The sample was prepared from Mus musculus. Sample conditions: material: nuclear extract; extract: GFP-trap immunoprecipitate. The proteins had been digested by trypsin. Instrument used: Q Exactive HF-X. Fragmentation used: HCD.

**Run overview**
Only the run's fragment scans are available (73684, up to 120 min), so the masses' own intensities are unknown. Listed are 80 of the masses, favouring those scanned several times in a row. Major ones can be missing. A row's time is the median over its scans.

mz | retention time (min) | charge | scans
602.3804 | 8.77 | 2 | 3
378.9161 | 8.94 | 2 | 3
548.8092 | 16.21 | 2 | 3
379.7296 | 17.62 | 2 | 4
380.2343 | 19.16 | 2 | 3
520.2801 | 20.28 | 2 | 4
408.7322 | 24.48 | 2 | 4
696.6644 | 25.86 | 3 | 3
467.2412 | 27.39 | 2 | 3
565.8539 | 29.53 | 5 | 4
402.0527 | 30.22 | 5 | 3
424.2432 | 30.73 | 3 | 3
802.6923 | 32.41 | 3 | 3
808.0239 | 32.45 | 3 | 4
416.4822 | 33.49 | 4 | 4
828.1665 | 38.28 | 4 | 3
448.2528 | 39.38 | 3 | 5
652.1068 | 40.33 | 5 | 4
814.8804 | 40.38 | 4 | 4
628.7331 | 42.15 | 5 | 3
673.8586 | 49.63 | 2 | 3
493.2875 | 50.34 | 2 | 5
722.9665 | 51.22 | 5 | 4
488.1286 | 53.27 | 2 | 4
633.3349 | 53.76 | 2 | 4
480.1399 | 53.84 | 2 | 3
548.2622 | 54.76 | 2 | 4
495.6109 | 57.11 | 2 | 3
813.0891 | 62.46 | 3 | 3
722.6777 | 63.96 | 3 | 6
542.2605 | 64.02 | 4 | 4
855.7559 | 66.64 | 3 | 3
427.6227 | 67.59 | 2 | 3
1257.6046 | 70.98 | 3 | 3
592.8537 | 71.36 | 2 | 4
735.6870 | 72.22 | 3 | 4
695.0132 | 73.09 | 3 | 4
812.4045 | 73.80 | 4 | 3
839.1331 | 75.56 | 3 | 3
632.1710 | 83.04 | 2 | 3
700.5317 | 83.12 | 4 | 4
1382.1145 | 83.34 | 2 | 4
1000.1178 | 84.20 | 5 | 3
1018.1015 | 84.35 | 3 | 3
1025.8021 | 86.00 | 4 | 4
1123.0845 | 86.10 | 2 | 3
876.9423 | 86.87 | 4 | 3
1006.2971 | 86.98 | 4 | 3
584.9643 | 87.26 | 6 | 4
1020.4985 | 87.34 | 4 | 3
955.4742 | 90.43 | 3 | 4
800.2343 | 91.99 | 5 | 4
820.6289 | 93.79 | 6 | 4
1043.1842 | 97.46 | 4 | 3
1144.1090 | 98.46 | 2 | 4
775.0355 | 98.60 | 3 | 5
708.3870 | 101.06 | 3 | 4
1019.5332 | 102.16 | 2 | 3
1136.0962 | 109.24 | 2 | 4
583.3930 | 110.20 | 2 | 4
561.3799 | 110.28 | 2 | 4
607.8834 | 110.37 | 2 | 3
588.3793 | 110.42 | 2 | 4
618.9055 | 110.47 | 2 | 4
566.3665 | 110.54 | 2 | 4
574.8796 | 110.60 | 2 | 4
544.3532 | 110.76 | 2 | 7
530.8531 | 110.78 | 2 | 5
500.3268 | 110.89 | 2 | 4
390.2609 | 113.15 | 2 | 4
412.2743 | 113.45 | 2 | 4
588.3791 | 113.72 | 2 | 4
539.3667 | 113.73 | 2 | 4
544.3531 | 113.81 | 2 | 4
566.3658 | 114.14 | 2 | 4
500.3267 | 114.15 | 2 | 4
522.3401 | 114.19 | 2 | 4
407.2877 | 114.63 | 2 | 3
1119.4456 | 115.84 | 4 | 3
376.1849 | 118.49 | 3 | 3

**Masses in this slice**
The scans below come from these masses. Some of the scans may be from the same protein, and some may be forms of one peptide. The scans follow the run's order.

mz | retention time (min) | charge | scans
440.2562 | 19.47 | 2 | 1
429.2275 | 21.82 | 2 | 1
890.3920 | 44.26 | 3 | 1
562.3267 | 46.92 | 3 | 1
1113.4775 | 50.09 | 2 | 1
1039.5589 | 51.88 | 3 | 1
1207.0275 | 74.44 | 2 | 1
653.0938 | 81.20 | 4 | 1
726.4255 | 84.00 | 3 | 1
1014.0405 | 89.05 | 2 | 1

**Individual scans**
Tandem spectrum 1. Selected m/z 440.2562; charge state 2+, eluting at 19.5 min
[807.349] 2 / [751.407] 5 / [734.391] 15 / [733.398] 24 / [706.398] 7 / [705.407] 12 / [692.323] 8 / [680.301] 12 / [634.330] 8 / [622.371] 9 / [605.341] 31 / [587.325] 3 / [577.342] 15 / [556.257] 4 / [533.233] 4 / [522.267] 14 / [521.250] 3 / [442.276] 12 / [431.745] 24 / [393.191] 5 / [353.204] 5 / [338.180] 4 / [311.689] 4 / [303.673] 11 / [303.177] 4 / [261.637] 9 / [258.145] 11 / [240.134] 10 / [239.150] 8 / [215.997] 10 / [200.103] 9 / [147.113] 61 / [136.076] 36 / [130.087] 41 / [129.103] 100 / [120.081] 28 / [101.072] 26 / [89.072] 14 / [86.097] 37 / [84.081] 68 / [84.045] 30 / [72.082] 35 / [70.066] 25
Sequences that fit: unidentified

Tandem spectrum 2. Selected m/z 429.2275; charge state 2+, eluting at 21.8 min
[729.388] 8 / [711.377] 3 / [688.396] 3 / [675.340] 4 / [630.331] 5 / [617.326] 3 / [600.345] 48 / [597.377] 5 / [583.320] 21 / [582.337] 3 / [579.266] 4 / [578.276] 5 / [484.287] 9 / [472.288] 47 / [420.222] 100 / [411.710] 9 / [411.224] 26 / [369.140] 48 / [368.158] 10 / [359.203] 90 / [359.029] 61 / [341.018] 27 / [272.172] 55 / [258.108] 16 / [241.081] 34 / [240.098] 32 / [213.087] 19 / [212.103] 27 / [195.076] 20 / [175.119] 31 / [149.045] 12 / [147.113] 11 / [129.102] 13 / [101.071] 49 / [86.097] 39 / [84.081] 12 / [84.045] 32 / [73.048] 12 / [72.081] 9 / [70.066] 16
Sequences that fit:
- QEQLSPR (0.99)
Protein: Nuclear receptor corepressor 2 (Ncor2, F8VQL9)
Peak identities:
[729.388] 8 y6 / [711.377] 3 y6-H2O / [688.396] 3 ? / [675.340] 4 ? / [630.331] 5 ? / [617.326] 3 ? / [600.345] 48 y5 / [597.377] 5 ? / [583.320] 21 y5-NH3 / [582.337] 3 y5-H2O / [579.266] 4 ? / [578.276] 5 ? / [484.287] 9 ? / [472.288] 47 y4 / [420.222] 100 prec-H2O^2 / [411.710] 9 ? / [411.224] 26 ? / [369.140] 48 b3-NH3 / [368.158] 10 b3-H2O / [359.203] 90 y3 / [359.029] 61 ? / [341.018] 27 ? / [272.172] 55 y2 / [258.108] 16 b2 / [241.081] 34 b2-NH3 / [240.098] 32 b2-H2O / [213.087] 19 ? / [212.103] 27 ? / [195.076] 20 ? / [175.119] 31 y1 / [149.045] 12 ? / [147.113] 11 ? / [129.102] 13 ? / [101.071] 49 a1 / [86.097] 39 Imm-L/I / [84.081] 12 ? / [84.045] 32 Imm-E-H2O / [73.048] 12 ? / [72.081] 9 ? / [70.066] 16 Imm-P

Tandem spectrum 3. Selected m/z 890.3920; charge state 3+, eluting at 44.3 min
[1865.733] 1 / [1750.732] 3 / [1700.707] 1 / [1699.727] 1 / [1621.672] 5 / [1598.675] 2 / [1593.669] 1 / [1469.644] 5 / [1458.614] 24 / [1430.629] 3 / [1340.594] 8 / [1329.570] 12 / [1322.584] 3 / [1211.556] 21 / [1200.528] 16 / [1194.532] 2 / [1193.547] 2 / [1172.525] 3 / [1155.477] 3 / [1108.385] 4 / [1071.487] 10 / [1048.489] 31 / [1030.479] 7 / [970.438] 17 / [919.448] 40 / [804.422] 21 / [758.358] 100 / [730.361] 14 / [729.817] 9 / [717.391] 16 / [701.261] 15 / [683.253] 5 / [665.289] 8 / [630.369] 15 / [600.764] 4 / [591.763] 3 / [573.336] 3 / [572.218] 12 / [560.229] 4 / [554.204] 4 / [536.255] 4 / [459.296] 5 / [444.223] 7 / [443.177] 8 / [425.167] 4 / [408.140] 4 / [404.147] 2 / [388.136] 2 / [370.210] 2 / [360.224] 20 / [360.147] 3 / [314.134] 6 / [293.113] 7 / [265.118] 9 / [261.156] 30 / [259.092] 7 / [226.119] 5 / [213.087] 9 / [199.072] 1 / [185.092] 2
Sequences that fit:
- ASERWQPDTEEEYEDSSGNVVNK (0.99)
Protein: Splicing factor 3A subunit 3 (Sf3a3, Q9D554)
Peak identities:
[1865.733] 1 b15 / [1750.732] 3 b14 / [1700.707] 1 ? / [1699.727] 1 y15 / [1621.672] 5 b13 / [1598.675] 2 y14 / [1593.669] 1 ? / [1469.644] 5 y13 / [1458.614] 24 b12 / [1430.629] 3 ? / [1340.594] 8 y12 / [1329.570] 12 b11 / [1322.584] 3 y12-H2O / [1211.556] 21 y11 / [1200.528] 16 b10 / [1194.532] 2 y11-NH3 / [1193.547] 2 y11-H2O / [1172.525] 3 ? / [1155.477] 3 b20^2 / [1108.385] 4 ? / [1071.487] 10 b9 / [1048.489] 31 y10 / [1030.479] 7 y10-H2O / [970.438] 17 b8 / [919.448] 40 y9 / [804.422] 21 y8 / [758.358] 100 b6 / [730.361] 14 a6 / [729.817] 9 b12^2 / [717.391] 16 y7 / [701.261] 15 internal-PDTEEE / [683.253] 5 ? / [665.289] 8 b11^2 / [630.369] 15 ? / [600.764] 4 b10^2 / [591.763] 3 b10-H2O^2 / [573.336] 3 y5 / [572.218] 12 internal-PDTEE / [560.229] 4 ? / [554.204] 4 ? / [536.255] 4 ? / [459.296] 5 y4 / [444.223] 7 b4 / [443.177] 8 internal-PDTE / [425.167] 4 ? / [408.140] 4 internal-YED / [404.147] 2 ? / [388.136] 2 internal-EEE / [370.210] 2 internal-GNVV / [360.224] 20 y3 / [360.147] 3 ? / [314.134] 6 internal-PDT / [293.113] 7 internal-EY / [265.118] 9 internal-EY-CO / [261.156] 30 y2 / [259.092] 7 internal-EE / [226.119] 5 internal-QP / [213.087] 9 internal-PD / [199.072] 1 ? / [185.092] 2 internal-PD-CO

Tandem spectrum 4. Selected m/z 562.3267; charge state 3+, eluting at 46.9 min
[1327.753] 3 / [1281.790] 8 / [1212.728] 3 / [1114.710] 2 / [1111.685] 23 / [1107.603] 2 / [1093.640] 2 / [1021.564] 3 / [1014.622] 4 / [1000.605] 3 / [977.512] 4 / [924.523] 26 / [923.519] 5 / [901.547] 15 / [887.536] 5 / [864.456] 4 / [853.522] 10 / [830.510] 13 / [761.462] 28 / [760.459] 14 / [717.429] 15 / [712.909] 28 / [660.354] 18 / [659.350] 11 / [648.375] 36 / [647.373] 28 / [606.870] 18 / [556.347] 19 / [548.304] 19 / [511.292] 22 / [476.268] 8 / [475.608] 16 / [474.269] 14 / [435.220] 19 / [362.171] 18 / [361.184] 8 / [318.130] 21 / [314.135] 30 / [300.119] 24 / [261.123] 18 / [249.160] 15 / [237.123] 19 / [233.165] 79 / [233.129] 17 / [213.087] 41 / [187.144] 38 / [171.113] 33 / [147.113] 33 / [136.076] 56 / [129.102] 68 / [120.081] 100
Sequences that fit:
- LFPDTPLALEANKKK (0.99)
Protein: Interleukin enhancer-binding factor 3 (Ilf3, Q9Z1X4)
Peak identities:
[1327.753] 3 y12 / [1281.790] 8 ? / [1212.728] 3 y11 / [1114.710] 2 ? / [1111.685] 23 y10 / [1107.603] 2 ? / [1093.640] 2 ? / [1021.564] 3 ? / [1014.622] 4 y9 / [1000.605] 3 ? / [977.512] 4 ? / [924.523] 26 ? / [923.519] 5 ? / [901.547] 15 y8 / [887.536] 5 ? / [864.456] 4 ? / [853.522] 10 ? / [830.510] 13 y7 / [761.462] 28 ? / [760.459] 14 ? / [717.429] 15 y6 / [712.909] 28 y13^2 / [660.354] 18 ? / [659.350] 11 ? / [648.375] 36 ? / [647.373] 28 ? / [606.870] 18 y11^2 / [556.347] 19 y10^2 / [548.304] 19 ? / [511.292] 22 ? / [476.268] 8 ? / [475.608] 16 y13^3 / [474.269] 14 ? / [435.220] 19 ? / [362.171] 18 ? / [361.184] 8 ? / [318.130] 21 ? / [314.135] 30 internal-PDT / [300.119] 24 ? / [261.123] 18 ? / [249.160] 15 ? / [237.123] 19 ? / [233.165] 79 a2 / [233.129] 17 ? / [213.087] 41 ? / [187.144] 38 ? / [171.113] 33 ? / [147.113] 33 y1 / [136.076] 56 ? / [129.102] 68 y1-H2O / [120.081] 100 Imm-F
Probably mixed in: TPYIVLSGSGK, 2+, precursor 561.31. Ions: 362.171 [b3], 435.220 [y5], 548.304 [y6], 647.373 [y7], 760.459 [y8], 923.519 [y9]

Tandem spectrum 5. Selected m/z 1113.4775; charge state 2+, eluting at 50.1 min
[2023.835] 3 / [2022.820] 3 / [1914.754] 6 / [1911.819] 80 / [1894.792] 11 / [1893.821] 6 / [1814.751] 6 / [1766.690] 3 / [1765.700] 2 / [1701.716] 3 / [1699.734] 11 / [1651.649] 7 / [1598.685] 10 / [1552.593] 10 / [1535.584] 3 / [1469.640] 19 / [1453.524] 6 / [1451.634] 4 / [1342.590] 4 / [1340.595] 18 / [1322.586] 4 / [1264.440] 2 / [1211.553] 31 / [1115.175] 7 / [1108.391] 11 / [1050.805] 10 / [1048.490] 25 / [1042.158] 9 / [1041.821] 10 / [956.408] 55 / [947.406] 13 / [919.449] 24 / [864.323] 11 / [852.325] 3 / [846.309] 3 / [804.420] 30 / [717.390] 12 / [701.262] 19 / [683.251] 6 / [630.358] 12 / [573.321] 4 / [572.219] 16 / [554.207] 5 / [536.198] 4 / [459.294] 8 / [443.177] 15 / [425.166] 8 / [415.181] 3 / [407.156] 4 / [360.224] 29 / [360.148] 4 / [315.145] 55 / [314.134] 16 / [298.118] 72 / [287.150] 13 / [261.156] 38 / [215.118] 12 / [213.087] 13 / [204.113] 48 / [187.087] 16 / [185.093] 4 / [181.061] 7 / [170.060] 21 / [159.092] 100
Against scan 3, the neutral mass is about 443.21 Da lighter. The peaks in common include that scan's y8, y9, y10, y11, y12, y13, y14 and y15. Shifted by that mass: that scan's b6 to 315.145 (b2 here).
Sequences that fit:
- WQPDTEEEYEDSSGNVVNK (0.99)
Protein: Splicing factor 3A subunit 3 (Sf3a3, Q9D554)
Peak identities:
[2023.835] 3 ? / [2022.820] 3 ? / [1914.754] 6 ? / [1911.819] 80 y17 / [1894.792] 11 y17-NH3 / [1893.821] 6 ? / [1814.751] 6 y16 / [1766.690] 3 ? / [1765.700] 2 ? / [1701.716] 3 ? / [1699.734] 11 y15 / [1651.649] 7 ? / [1598.685] 10 y14 / [1552.593] 10 ? / [1535.584] 3 ? / [1469.640] 19 y13 / [1453.524] 6 ? / [1451.634] 4 y13-H2O / [1342.590] 4 ? / [1340.595] 18 y12 / [1322.586] 4 y12-H2O / [1264.440] 2 ? / [1211.553] 31 y11 / [1115.175] 7 ? / [1108.391] 11 ? / [1050.805] 10 ? / [1048.490] 25 y10 / [1042.158] 9 ? / [1041.821] 10 ? / [956.408] 55 y17^2 / [947.406] 13 y17-H2O^2 / [919.449] 24 y9 / [864.323] 11 ? / [852.325] 3 ? / [846.309] 3 ? / [804.420] 30 y8 / [717.390] 12 y7 / [701.262] 19 internal-PDTEEE / [683.251] 6 ? / [630.358] 12 y6 / [573.321] 4 ? / [572.219] 16 internal-PDTEE / [554.207] 5 ? / [536.198] 4 ? / [459.294] 8 y4 / [443.177] 15 internal-PDTE / [425.166] 8 ? / [415.181] 3 ? / [407.156] 4 ? / [360.224] 29 y3 / [360.148] 4 ? / [315.145] 55 b2 / [314.134] 16 internal-PDT / [298.118] 72 b2-NH3 / [287.150] 13 a2 / [261.156] 38 y2 / [215.118] 12 ? / [213.087] 13 internal-PD / [204.113] 48 ? / [187.087] 16 ? / [185.093] 4 internal-PD-CO / [181.061] 7 ? / [170.060] 21 ? / [159.092] 100 Imm-W

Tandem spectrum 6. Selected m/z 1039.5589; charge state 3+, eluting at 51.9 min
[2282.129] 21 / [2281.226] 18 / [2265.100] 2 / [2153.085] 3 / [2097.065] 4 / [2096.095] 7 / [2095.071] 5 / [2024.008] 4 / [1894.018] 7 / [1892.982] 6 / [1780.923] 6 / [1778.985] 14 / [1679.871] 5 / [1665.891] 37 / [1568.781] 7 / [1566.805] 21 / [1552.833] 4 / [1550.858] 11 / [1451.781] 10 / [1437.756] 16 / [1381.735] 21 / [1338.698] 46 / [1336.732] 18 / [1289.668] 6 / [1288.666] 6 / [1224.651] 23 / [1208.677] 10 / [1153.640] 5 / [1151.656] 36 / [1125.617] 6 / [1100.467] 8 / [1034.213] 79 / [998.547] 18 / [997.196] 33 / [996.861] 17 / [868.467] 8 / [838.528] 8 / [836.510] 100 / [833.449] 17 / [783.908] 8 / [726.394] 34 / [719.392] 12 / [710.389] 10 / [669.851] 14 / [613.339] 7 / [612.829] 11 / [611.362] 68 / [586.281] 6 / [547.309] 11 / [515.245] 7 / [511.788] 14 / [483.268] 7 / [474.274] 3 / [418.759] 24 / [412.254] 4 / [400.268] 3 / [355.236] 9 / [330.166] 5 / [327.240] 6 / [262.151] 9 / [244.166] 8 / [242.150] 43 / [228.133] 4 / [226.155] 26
Sequences that fit:
- AAVLGENGRVLAGQTLDINMAGEPKPNRPK (0.99)
Protein: RNA-binding protein Raly (Raly, Q64012)
Peak identities:
[2282.129] 21 ? / [2281.226] 18 ? / [2265.100] 2 ? / [2153.085] 3 ? / [2097.065] 4 ? / [2096.095] 7 ? / [2095.071] 5 b21 / [2024.008] 4 ? / [1894.018] 7 ? / [1892.982] 6 ? / [1780.923] 6 y16 / [1778.985] 14 b18 / [1679.871] 5 y15 / [1665.891] 37 b17 / [1568.781] 7 ? / [1566.805] 21 y14 / [1552.833] 4 ? / [1550.858] 11 b16 / [1451.781] 10 y13 / [1437.756] 16 ? / [1381.735] 21 y26^2 / [1338.698] 46 y12 / [1336.732] 18 b14 / [1289.668] 6 ? / [1288.666] 6 ? / [1224.651] 23 y11 / [1208.677] 10 b13 / [1153.640] 5 ? / [1151.656] 36 b12 / [1125.617] 6 ? / [1100.467] 8 ? / [1034.213] 79 ? / [998.547] 18 ? / [997.196] 33 ? / [996.861] 17 ? / [868.467] 8 b9 / [838.528] 8 ? / [836.510] 100 y7 / [833.449] 17 b17^2 / [783.908] 8 y14^2 / [726.394] 34 y13^2 / [719.392] 12 b15^2 / [710.389] 10 b15-H2O^2 / [669.851] 14 y12^2 / [613.339] 7 ? / [612.829] 11 y11^2 / [611.362] 68 y5 / [586.281] 6 ? / [547.309] 11 y10^2 / [515.245] 7 ? / [511.788] 14 y9^2 / [483.268] 7 ? / [474.274] 3 y8-H2O^2 / [418.759] 24 y7^2 / [412.254] 4 b5 / [400.268] 3 y3 / [355.236] 9 b4 / [330.166] 5 internal-TLD / [327.240] 6 a4 / [262.151] 9 ? / [244.166] 8 y2 / [242.150] 43 b3 / [228.133] 4 internal-IN / [226.155] 26 y2-H2O

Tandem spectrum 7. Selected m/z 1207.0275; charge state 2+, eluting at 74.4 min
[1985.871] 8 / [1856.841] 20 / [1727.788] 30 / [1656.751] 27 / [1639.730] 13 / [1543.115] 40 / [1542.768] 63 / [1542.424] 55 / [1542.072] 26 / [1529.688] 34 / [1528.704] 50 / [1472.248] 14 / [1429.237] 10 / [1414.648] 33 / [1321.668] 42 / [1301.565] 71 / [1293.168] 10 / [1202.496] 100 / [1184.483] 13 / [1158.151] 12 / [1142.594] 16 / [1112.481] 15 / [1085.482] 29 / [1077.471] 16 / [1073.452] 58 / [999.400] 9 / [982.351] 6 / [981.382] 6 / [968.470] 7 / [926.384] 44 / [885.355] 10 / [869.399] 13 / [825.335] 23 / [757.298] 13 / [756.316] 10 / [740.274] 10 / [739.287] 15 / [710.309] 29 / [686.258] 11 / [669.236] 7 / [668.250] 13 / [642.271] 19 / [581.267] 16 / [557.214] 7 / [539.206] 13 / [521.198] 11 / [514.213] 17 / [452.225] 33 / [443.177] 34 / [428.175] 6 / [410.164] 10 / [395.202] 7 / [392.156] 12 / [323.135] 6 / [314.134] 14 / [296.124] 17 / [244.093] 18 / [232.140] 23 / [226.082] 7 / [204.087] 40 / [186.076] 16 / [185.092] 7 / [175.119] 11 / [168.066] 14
Sequences that fit:
- ENPSEEAQNLVEFTDEEGYGR (0.99)
Protein: Splicing factor 3A subunit 3 (Sf3a3, Q9D554)
Peak identities:
[1985.871] 8 y17 / [1856.841] 20 y16 / [1727.788] 30 y15 / [1656.751] 27 y14 / [1639.730] 13 y14-NH3 / [1543.115] 40 ? / [1542.768] 63 ? / [1542.424] 55 ? / [1542.072] 26 ? / [1529.688] 34 ? / [1528.704] 50 y13 / [1472.248] 14 ? / [1429.237] 10 ? / [1414.648] 33 y12 / [1321.668] 42 ? / [1301.565] 71 y11 / [1293.168] 10 ? / [1202.496] 100 y10 / [1184.483] 13 y10-H2O / [1158.151] 12 ? / [1142.594] 16 ? / [1112.481] 15 b10 / [1085.482] 29 y19^2 / [1077.471] 16 ? / [1073.452] 58 y9 / [999.400] 9 b9 / [982.351] 6 ? / [981.382] 6 b9-H2O / [968.470] 7 ? / [926.384] 44 y8 / [885.355] 10 b8 / [869.399] 13 ? / [825.335] 23 y7 / [757.298] 13 b7 / [756.316] 10 ? / [740.274] 10 b7-NH3 / [739.287] 15 b7-H2O / [710.309] 29 y6 / [686.258] 11 b6 / [669.236] 7 b6-NH3 / [668.250] 13 b6-H2O / [642.271] 19 internal-PSEEAQ / [581.267] 16 y5 / [557.214] 7 b5 / [539.206] 13 b5-H2O / [521.198] 11 ? / [514.213] 17 internal-PSEEA / [452.225] 33 y4 / [443.177] 34 internal-PSEE / [428.175] 6 b4 / [410.164] 10 b4-H2O / [395.202] 7 y3 / [392.156] 12 ? / [323.135] 6 b3-H2O / [314.134] 14 internal-PSE / [296.124] 17 internal-PSE-H2O / [244.093] 18 b2 / [232.140] 23 y2 / [226.082] 7 b2-H2O / [204.087] 40 ? / [186.076] 16 ? / [185.092] 7 internal-PS / [175.119] 11 y1 / [168.066] 14 ?

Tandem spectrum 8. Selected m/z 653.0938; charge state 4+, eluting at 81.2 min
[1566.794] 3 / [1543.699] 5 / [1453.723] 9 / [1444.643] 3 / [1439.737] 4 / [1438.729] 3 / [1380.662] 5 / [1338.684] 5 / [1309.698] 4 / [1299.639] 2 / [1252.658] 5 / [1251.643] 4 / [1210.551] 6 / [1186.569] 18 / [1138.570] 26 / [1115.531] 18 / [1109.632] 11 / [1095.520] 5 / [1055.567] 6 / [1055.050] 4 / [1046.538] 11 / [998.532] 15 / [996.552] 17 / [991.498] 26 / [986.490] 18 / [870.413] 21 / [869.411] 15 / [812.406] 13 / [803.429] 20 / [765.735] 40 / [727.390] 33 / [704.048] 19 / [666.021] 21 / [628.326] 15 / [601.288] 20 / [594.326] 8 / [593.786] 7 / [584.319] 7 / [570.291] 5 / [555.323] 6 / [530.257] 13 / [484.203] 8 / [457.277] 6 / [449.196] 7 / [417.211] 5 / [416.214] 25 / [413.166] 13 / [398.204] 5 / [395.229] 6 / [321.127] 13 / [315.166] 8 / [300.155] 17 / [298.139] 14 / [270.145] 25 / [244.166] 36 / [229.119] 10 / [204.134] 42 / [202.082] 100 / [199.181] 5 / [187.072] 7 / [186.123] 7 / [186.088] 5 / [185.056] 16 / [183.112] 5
Sequences that fit:
- SNIDALLGRLEQIAEEQKANPDGK (0.99)
Protein: RNA-binding protein Raly (Raly, Q64012)
Peak identities:
[1566.794] 3 ? / [1543.699] 5 ? / [1453.723] 9 ? / [1444.643] 3 ? / [1439.737] 4 ? / [1438.729] 3 ? / [1380.662] 5 ? / [1338.684] 5 ? / [1309.698] 4 ? / [1299.639] 2 ? / [1252.658] 5 y23-H2O^2 / [1251.643] 4 ? / [1210.551] 6 ? / [1186.569] 18 y11 / [1138.570] 26 ? / [1115.531] 18 y10 / [1109.632] 11 ? / [1095.520] 5 ? / [1055.567] 6 ? / [1055.050] 4 ? / [1046.538] 11 ? / [998.532] 15 y18^2 / [996.552] 17 ? / [991.498] 26 ? / [986.490] 18 y9 / [870.413] 21 ? / [869.411] 15 ? / [812.406] 13 ? / [803.429] 20 y22^3 / [765.735] 40 y21^3 / [727.390] 33 ? / [704.048] 19 ? / [666.021] 21 y18^3 / [628.326] 15 y17^3 / [601.288] 20 y6 / [594.326] 8 ? / [593.786] 7 y11^2 / [584.319] 7 ? / [570.291] 5 ? / [555.323] 6 ? / [530.257] 13 y5 / [484.203] 8 b5-NH3 / [457.277] 6 ? / [449.196] 7 ? / [417.211] 5 ? / [416.214] 25 y4 / [413.166] 13 b4-NH3 / [398.204] 5 y4-H2O / [395.229] 6 ? / [321.127] 13 ? / [315.166] 8 b3 / [300.155] 17 internal-IDA / [298.139] 14 b3-NH3 / [270.145] 25 ? / [244.166] 36 ? / [229.119] 10 internal-ID / [204.134] 42 y2 / [202.082] 100 b2 / [199.181] 5 ? / [187.072] 7 internal-DA / [186.123] 7 y2-H2O / [186.088] 5 internal-AN / [185.056] 16 b2-NH3 / [183.112] 5 ?
Probably mixed in: VAYGIDSLFSFYHNVPK, 3+, precursor 653.00. Ions: 244.166 [y2], 457.277 [y4], 991.498 [y8], 1138.570 [y9], 1251.643 [y10], 1338.684 [y11], 1566.794 [y13]

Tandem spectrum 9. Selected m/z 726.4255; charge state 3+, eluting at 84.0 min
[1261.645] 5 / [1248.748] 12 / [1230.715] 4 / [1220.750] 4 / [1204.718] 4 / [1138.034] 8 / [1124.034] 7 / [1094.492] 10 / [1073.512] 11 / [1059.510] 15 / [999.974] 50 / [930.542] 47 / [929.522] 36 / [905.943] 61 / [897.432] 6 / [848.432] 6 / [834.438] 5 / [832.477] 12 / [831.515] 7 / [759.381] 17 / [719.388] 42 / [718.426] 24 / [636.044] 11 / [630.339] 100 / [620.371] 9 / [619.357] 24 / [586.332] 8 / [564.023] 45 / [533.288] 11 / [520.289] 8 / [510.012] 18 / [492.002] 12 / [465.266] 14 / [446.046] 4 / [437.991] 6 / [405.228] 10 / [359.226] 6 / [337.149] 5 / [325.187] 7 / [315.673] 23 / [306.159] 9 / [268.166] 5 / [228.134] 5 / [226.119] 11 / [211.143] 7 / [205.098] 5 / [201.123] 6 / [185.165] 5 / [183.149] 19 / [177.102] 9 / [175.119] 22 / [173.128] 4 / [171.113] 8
Sequences that fit:
- GLFPGVRPLPITPIGMTAAIR (0.90)
Protein: Forkhead box protein N3 (Foxn3, Q499D0)
Peak identities:
[1261.645] 5 ? / [1248.748] 12 b12 / [1230.715] 4 ? / [1220.750] 4 a12 / [1204.718] 4 ? / [1138.034] 8 ? / [1124.034] 7 ? / [1094.492] 10 ? / [1073.512] 11 ? / [1059.510] 15 ? / [999.974] 50 ? / [930.542] 47 y18^2 / [929.522] 36 y9 / [905.943] 61 ? / [897.432] 6 ? / [848.432] 6 ? / [834.438] 5 ? / [832.477] 12 y8 / [831.515] 7 ? / [759.381] 17 ? / [719.388] 42 y7 / [718.426] 24 ? / [636.044] 11 ? / [630.339] 100 ? / [620.371] 9 ? / [619.357] 24 ? / [586.332] 8 ? / [564.023] 45 ? / [533.288] 11 ? / [520.289] 8 ? / [510.012] 18 ? / [492.002] 12 ? / [465.266] 14 y9^2 / [446.046] 4 ? / [437.991] 6 ? / [405.228] 10 ? / [359.226] 6 ? / [337.149] 5 ? / [325.187] 7 ? / [315.673] 23 ? / [306.159] 9 ? / [268.166] 5 internal-PIG / [228.134] 5 ? / [226.119] 11 ? / [211.143] 7 ? / [205.098] 5 ? / [201.123] 6 ? / [185.165] 5 ? / [183.149] 19 ? / [177.102] 9 ? / [175.119] 22 y1 / [173.128] 4 ? / [171.113] 8 b2

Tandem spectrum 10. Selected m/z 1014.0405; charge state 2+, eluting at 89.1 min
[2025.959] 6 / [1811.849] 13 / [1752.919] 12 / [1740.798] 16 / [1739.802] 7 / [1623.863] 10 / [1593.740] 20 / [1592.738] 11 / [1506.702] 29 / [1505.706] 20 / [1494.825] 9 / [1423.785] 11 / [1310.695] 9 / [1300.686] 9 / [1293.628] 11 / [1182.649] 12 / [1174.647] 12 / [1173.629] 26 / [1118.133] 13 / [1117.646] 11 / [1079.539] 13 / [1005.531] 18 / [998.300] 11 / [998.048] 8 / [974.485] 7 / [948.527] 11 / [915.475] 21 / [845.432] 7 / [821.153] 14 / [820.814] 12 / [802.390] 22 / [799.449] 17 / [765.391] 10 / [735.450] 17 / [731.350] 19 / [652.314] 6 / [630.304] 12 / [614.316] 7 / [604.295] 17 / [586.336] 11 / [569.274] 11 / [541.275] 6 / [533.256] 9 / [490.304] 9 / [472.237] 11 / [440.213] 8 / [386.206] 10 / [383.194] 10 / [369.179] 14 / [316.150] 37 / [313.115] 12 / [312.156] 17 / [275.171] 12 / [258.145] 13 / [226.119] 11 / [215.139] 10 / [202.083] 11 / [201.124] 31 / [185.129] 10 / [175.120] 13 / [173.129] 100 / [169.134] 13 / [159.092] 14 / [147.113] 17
Relative to scan 8, this peptide measures about 582.28 Da lighter. Shared peaks include scan 8's b2. Moved by the same mass: that scan's y10 to 533.256 (y4 here), y11 to 604.295 (y5 here).
Sequences that fit:
- SNIDALLGRLEQIAEEQK (0.99)
Protein: RNA-binding protein Raly (Raly, Q64012)
Peak identities:
[2025.959] 6 ? / [1811.849] 13 ? / [1752.919] 12 b16 / [1740.798] 16 ? / [1739.802] 7 ? / [1623.863] 10 b15 / [1593.740] 20 ? / [1592.738] 11 ? / [1506.702] 29 ? / [1505.706] 20 ? / [1494.825] 9 b14 / [1423.785] 11 b13 / [1310.695] 9 b12 / [1300.686] 9 y11 / [1293.628] 11 ? / [1182.649] 12 b11 / [1174.647] 12 ? / [1173.629] 26 ? / [1118.133] 13 ? / [1117.646] 11 ? / [1079.539] 13 ? / [1005.531] 18 prec-NH3^2 / [998.300] 11 ? / [998.048] 8 ? / [974.485] 7 y8 / [948.527] 11 ? / [915.475] 21 ? / [845.432] 7 y7 / [821.153] 14 ? / [820.814] 12 ? / [802.390] 22 ? / [799.449] 17 y14^2 / [765.391] 10 ? / [735.450] 17 ? / [731.350] 19 ? / [652.314] 6 ? / [630.304] 12 ? / [614.316] 7 b6 / [604.295] 17 y5 / [586.336] 11 ? / [569.274] 11 ? / [541.275] 6 ? / [533.256] 9 y4 / [490.304] 9 ? / [472.237] 11 ? / [440.213] 8 ? / [386.206] 10 y3-H2O / [383.194] 10 ? / [369.179] 14 ? / [316.150] 37 ? / [313.115] 12 ? / [312.156] 17 ? / [275.171] 12 y2 / [258.145] 13 y2-NH3 / [226.119] 11 ? / [215.139] 10 ? / [202.083] 11 b2 / [201.124] 31 ? / [185.129] 10 ? / [175.120] 13 ? / [173.129] 100 ? / [169.134] 13 ? / [159.092] 14 ? / [147.113] 17 y1

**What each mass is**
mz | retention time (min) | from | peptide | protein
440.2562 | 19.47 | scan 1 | unlabelled | -
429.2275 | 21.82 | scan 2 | QEQLSPR | Ncor2
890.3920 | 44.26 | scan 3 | ASERWQPDTEEEYEDSSGNVVNK | Sf3a3
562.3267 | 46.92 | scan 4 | LFPDTPLALEANKKK | Ilf3
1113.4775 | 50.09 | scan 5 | WQPDTEEEYEDSSGNVVNK | Sf3a3
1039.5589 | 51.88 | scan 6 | AAVLGENGRVLAGQTLDINMAGEPKPNRPK | Raly
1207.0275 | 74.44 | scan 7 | ENPSEEAQNLVEFTDEEGYGR | Sf3a3
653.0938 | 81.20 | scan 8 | SNIDALLGRLEQIAEEQKANPDGK | Raly
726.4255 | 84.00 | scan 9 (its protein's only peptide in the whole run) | GLFPGVRPLPITPIGMTAAIR | Foxn3 (rests on one peptide)
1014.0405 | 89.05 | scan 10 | SNIDALLGRLEQIAEEQK | Raly

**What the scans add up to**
- Scans 3, 5 and 7: 3 peptides of Splicing factor 3A subunit 3 (Sf3a3, Q9D554). These scans cover residues 118-138 and 467-489 of its 501 residues.
- Scans 6, 8 and 10: 3 peptides of RNA-binding protein Raly (Raly, Q64012). These scans cover residues 70-99 and 199-222 of its 312 residues.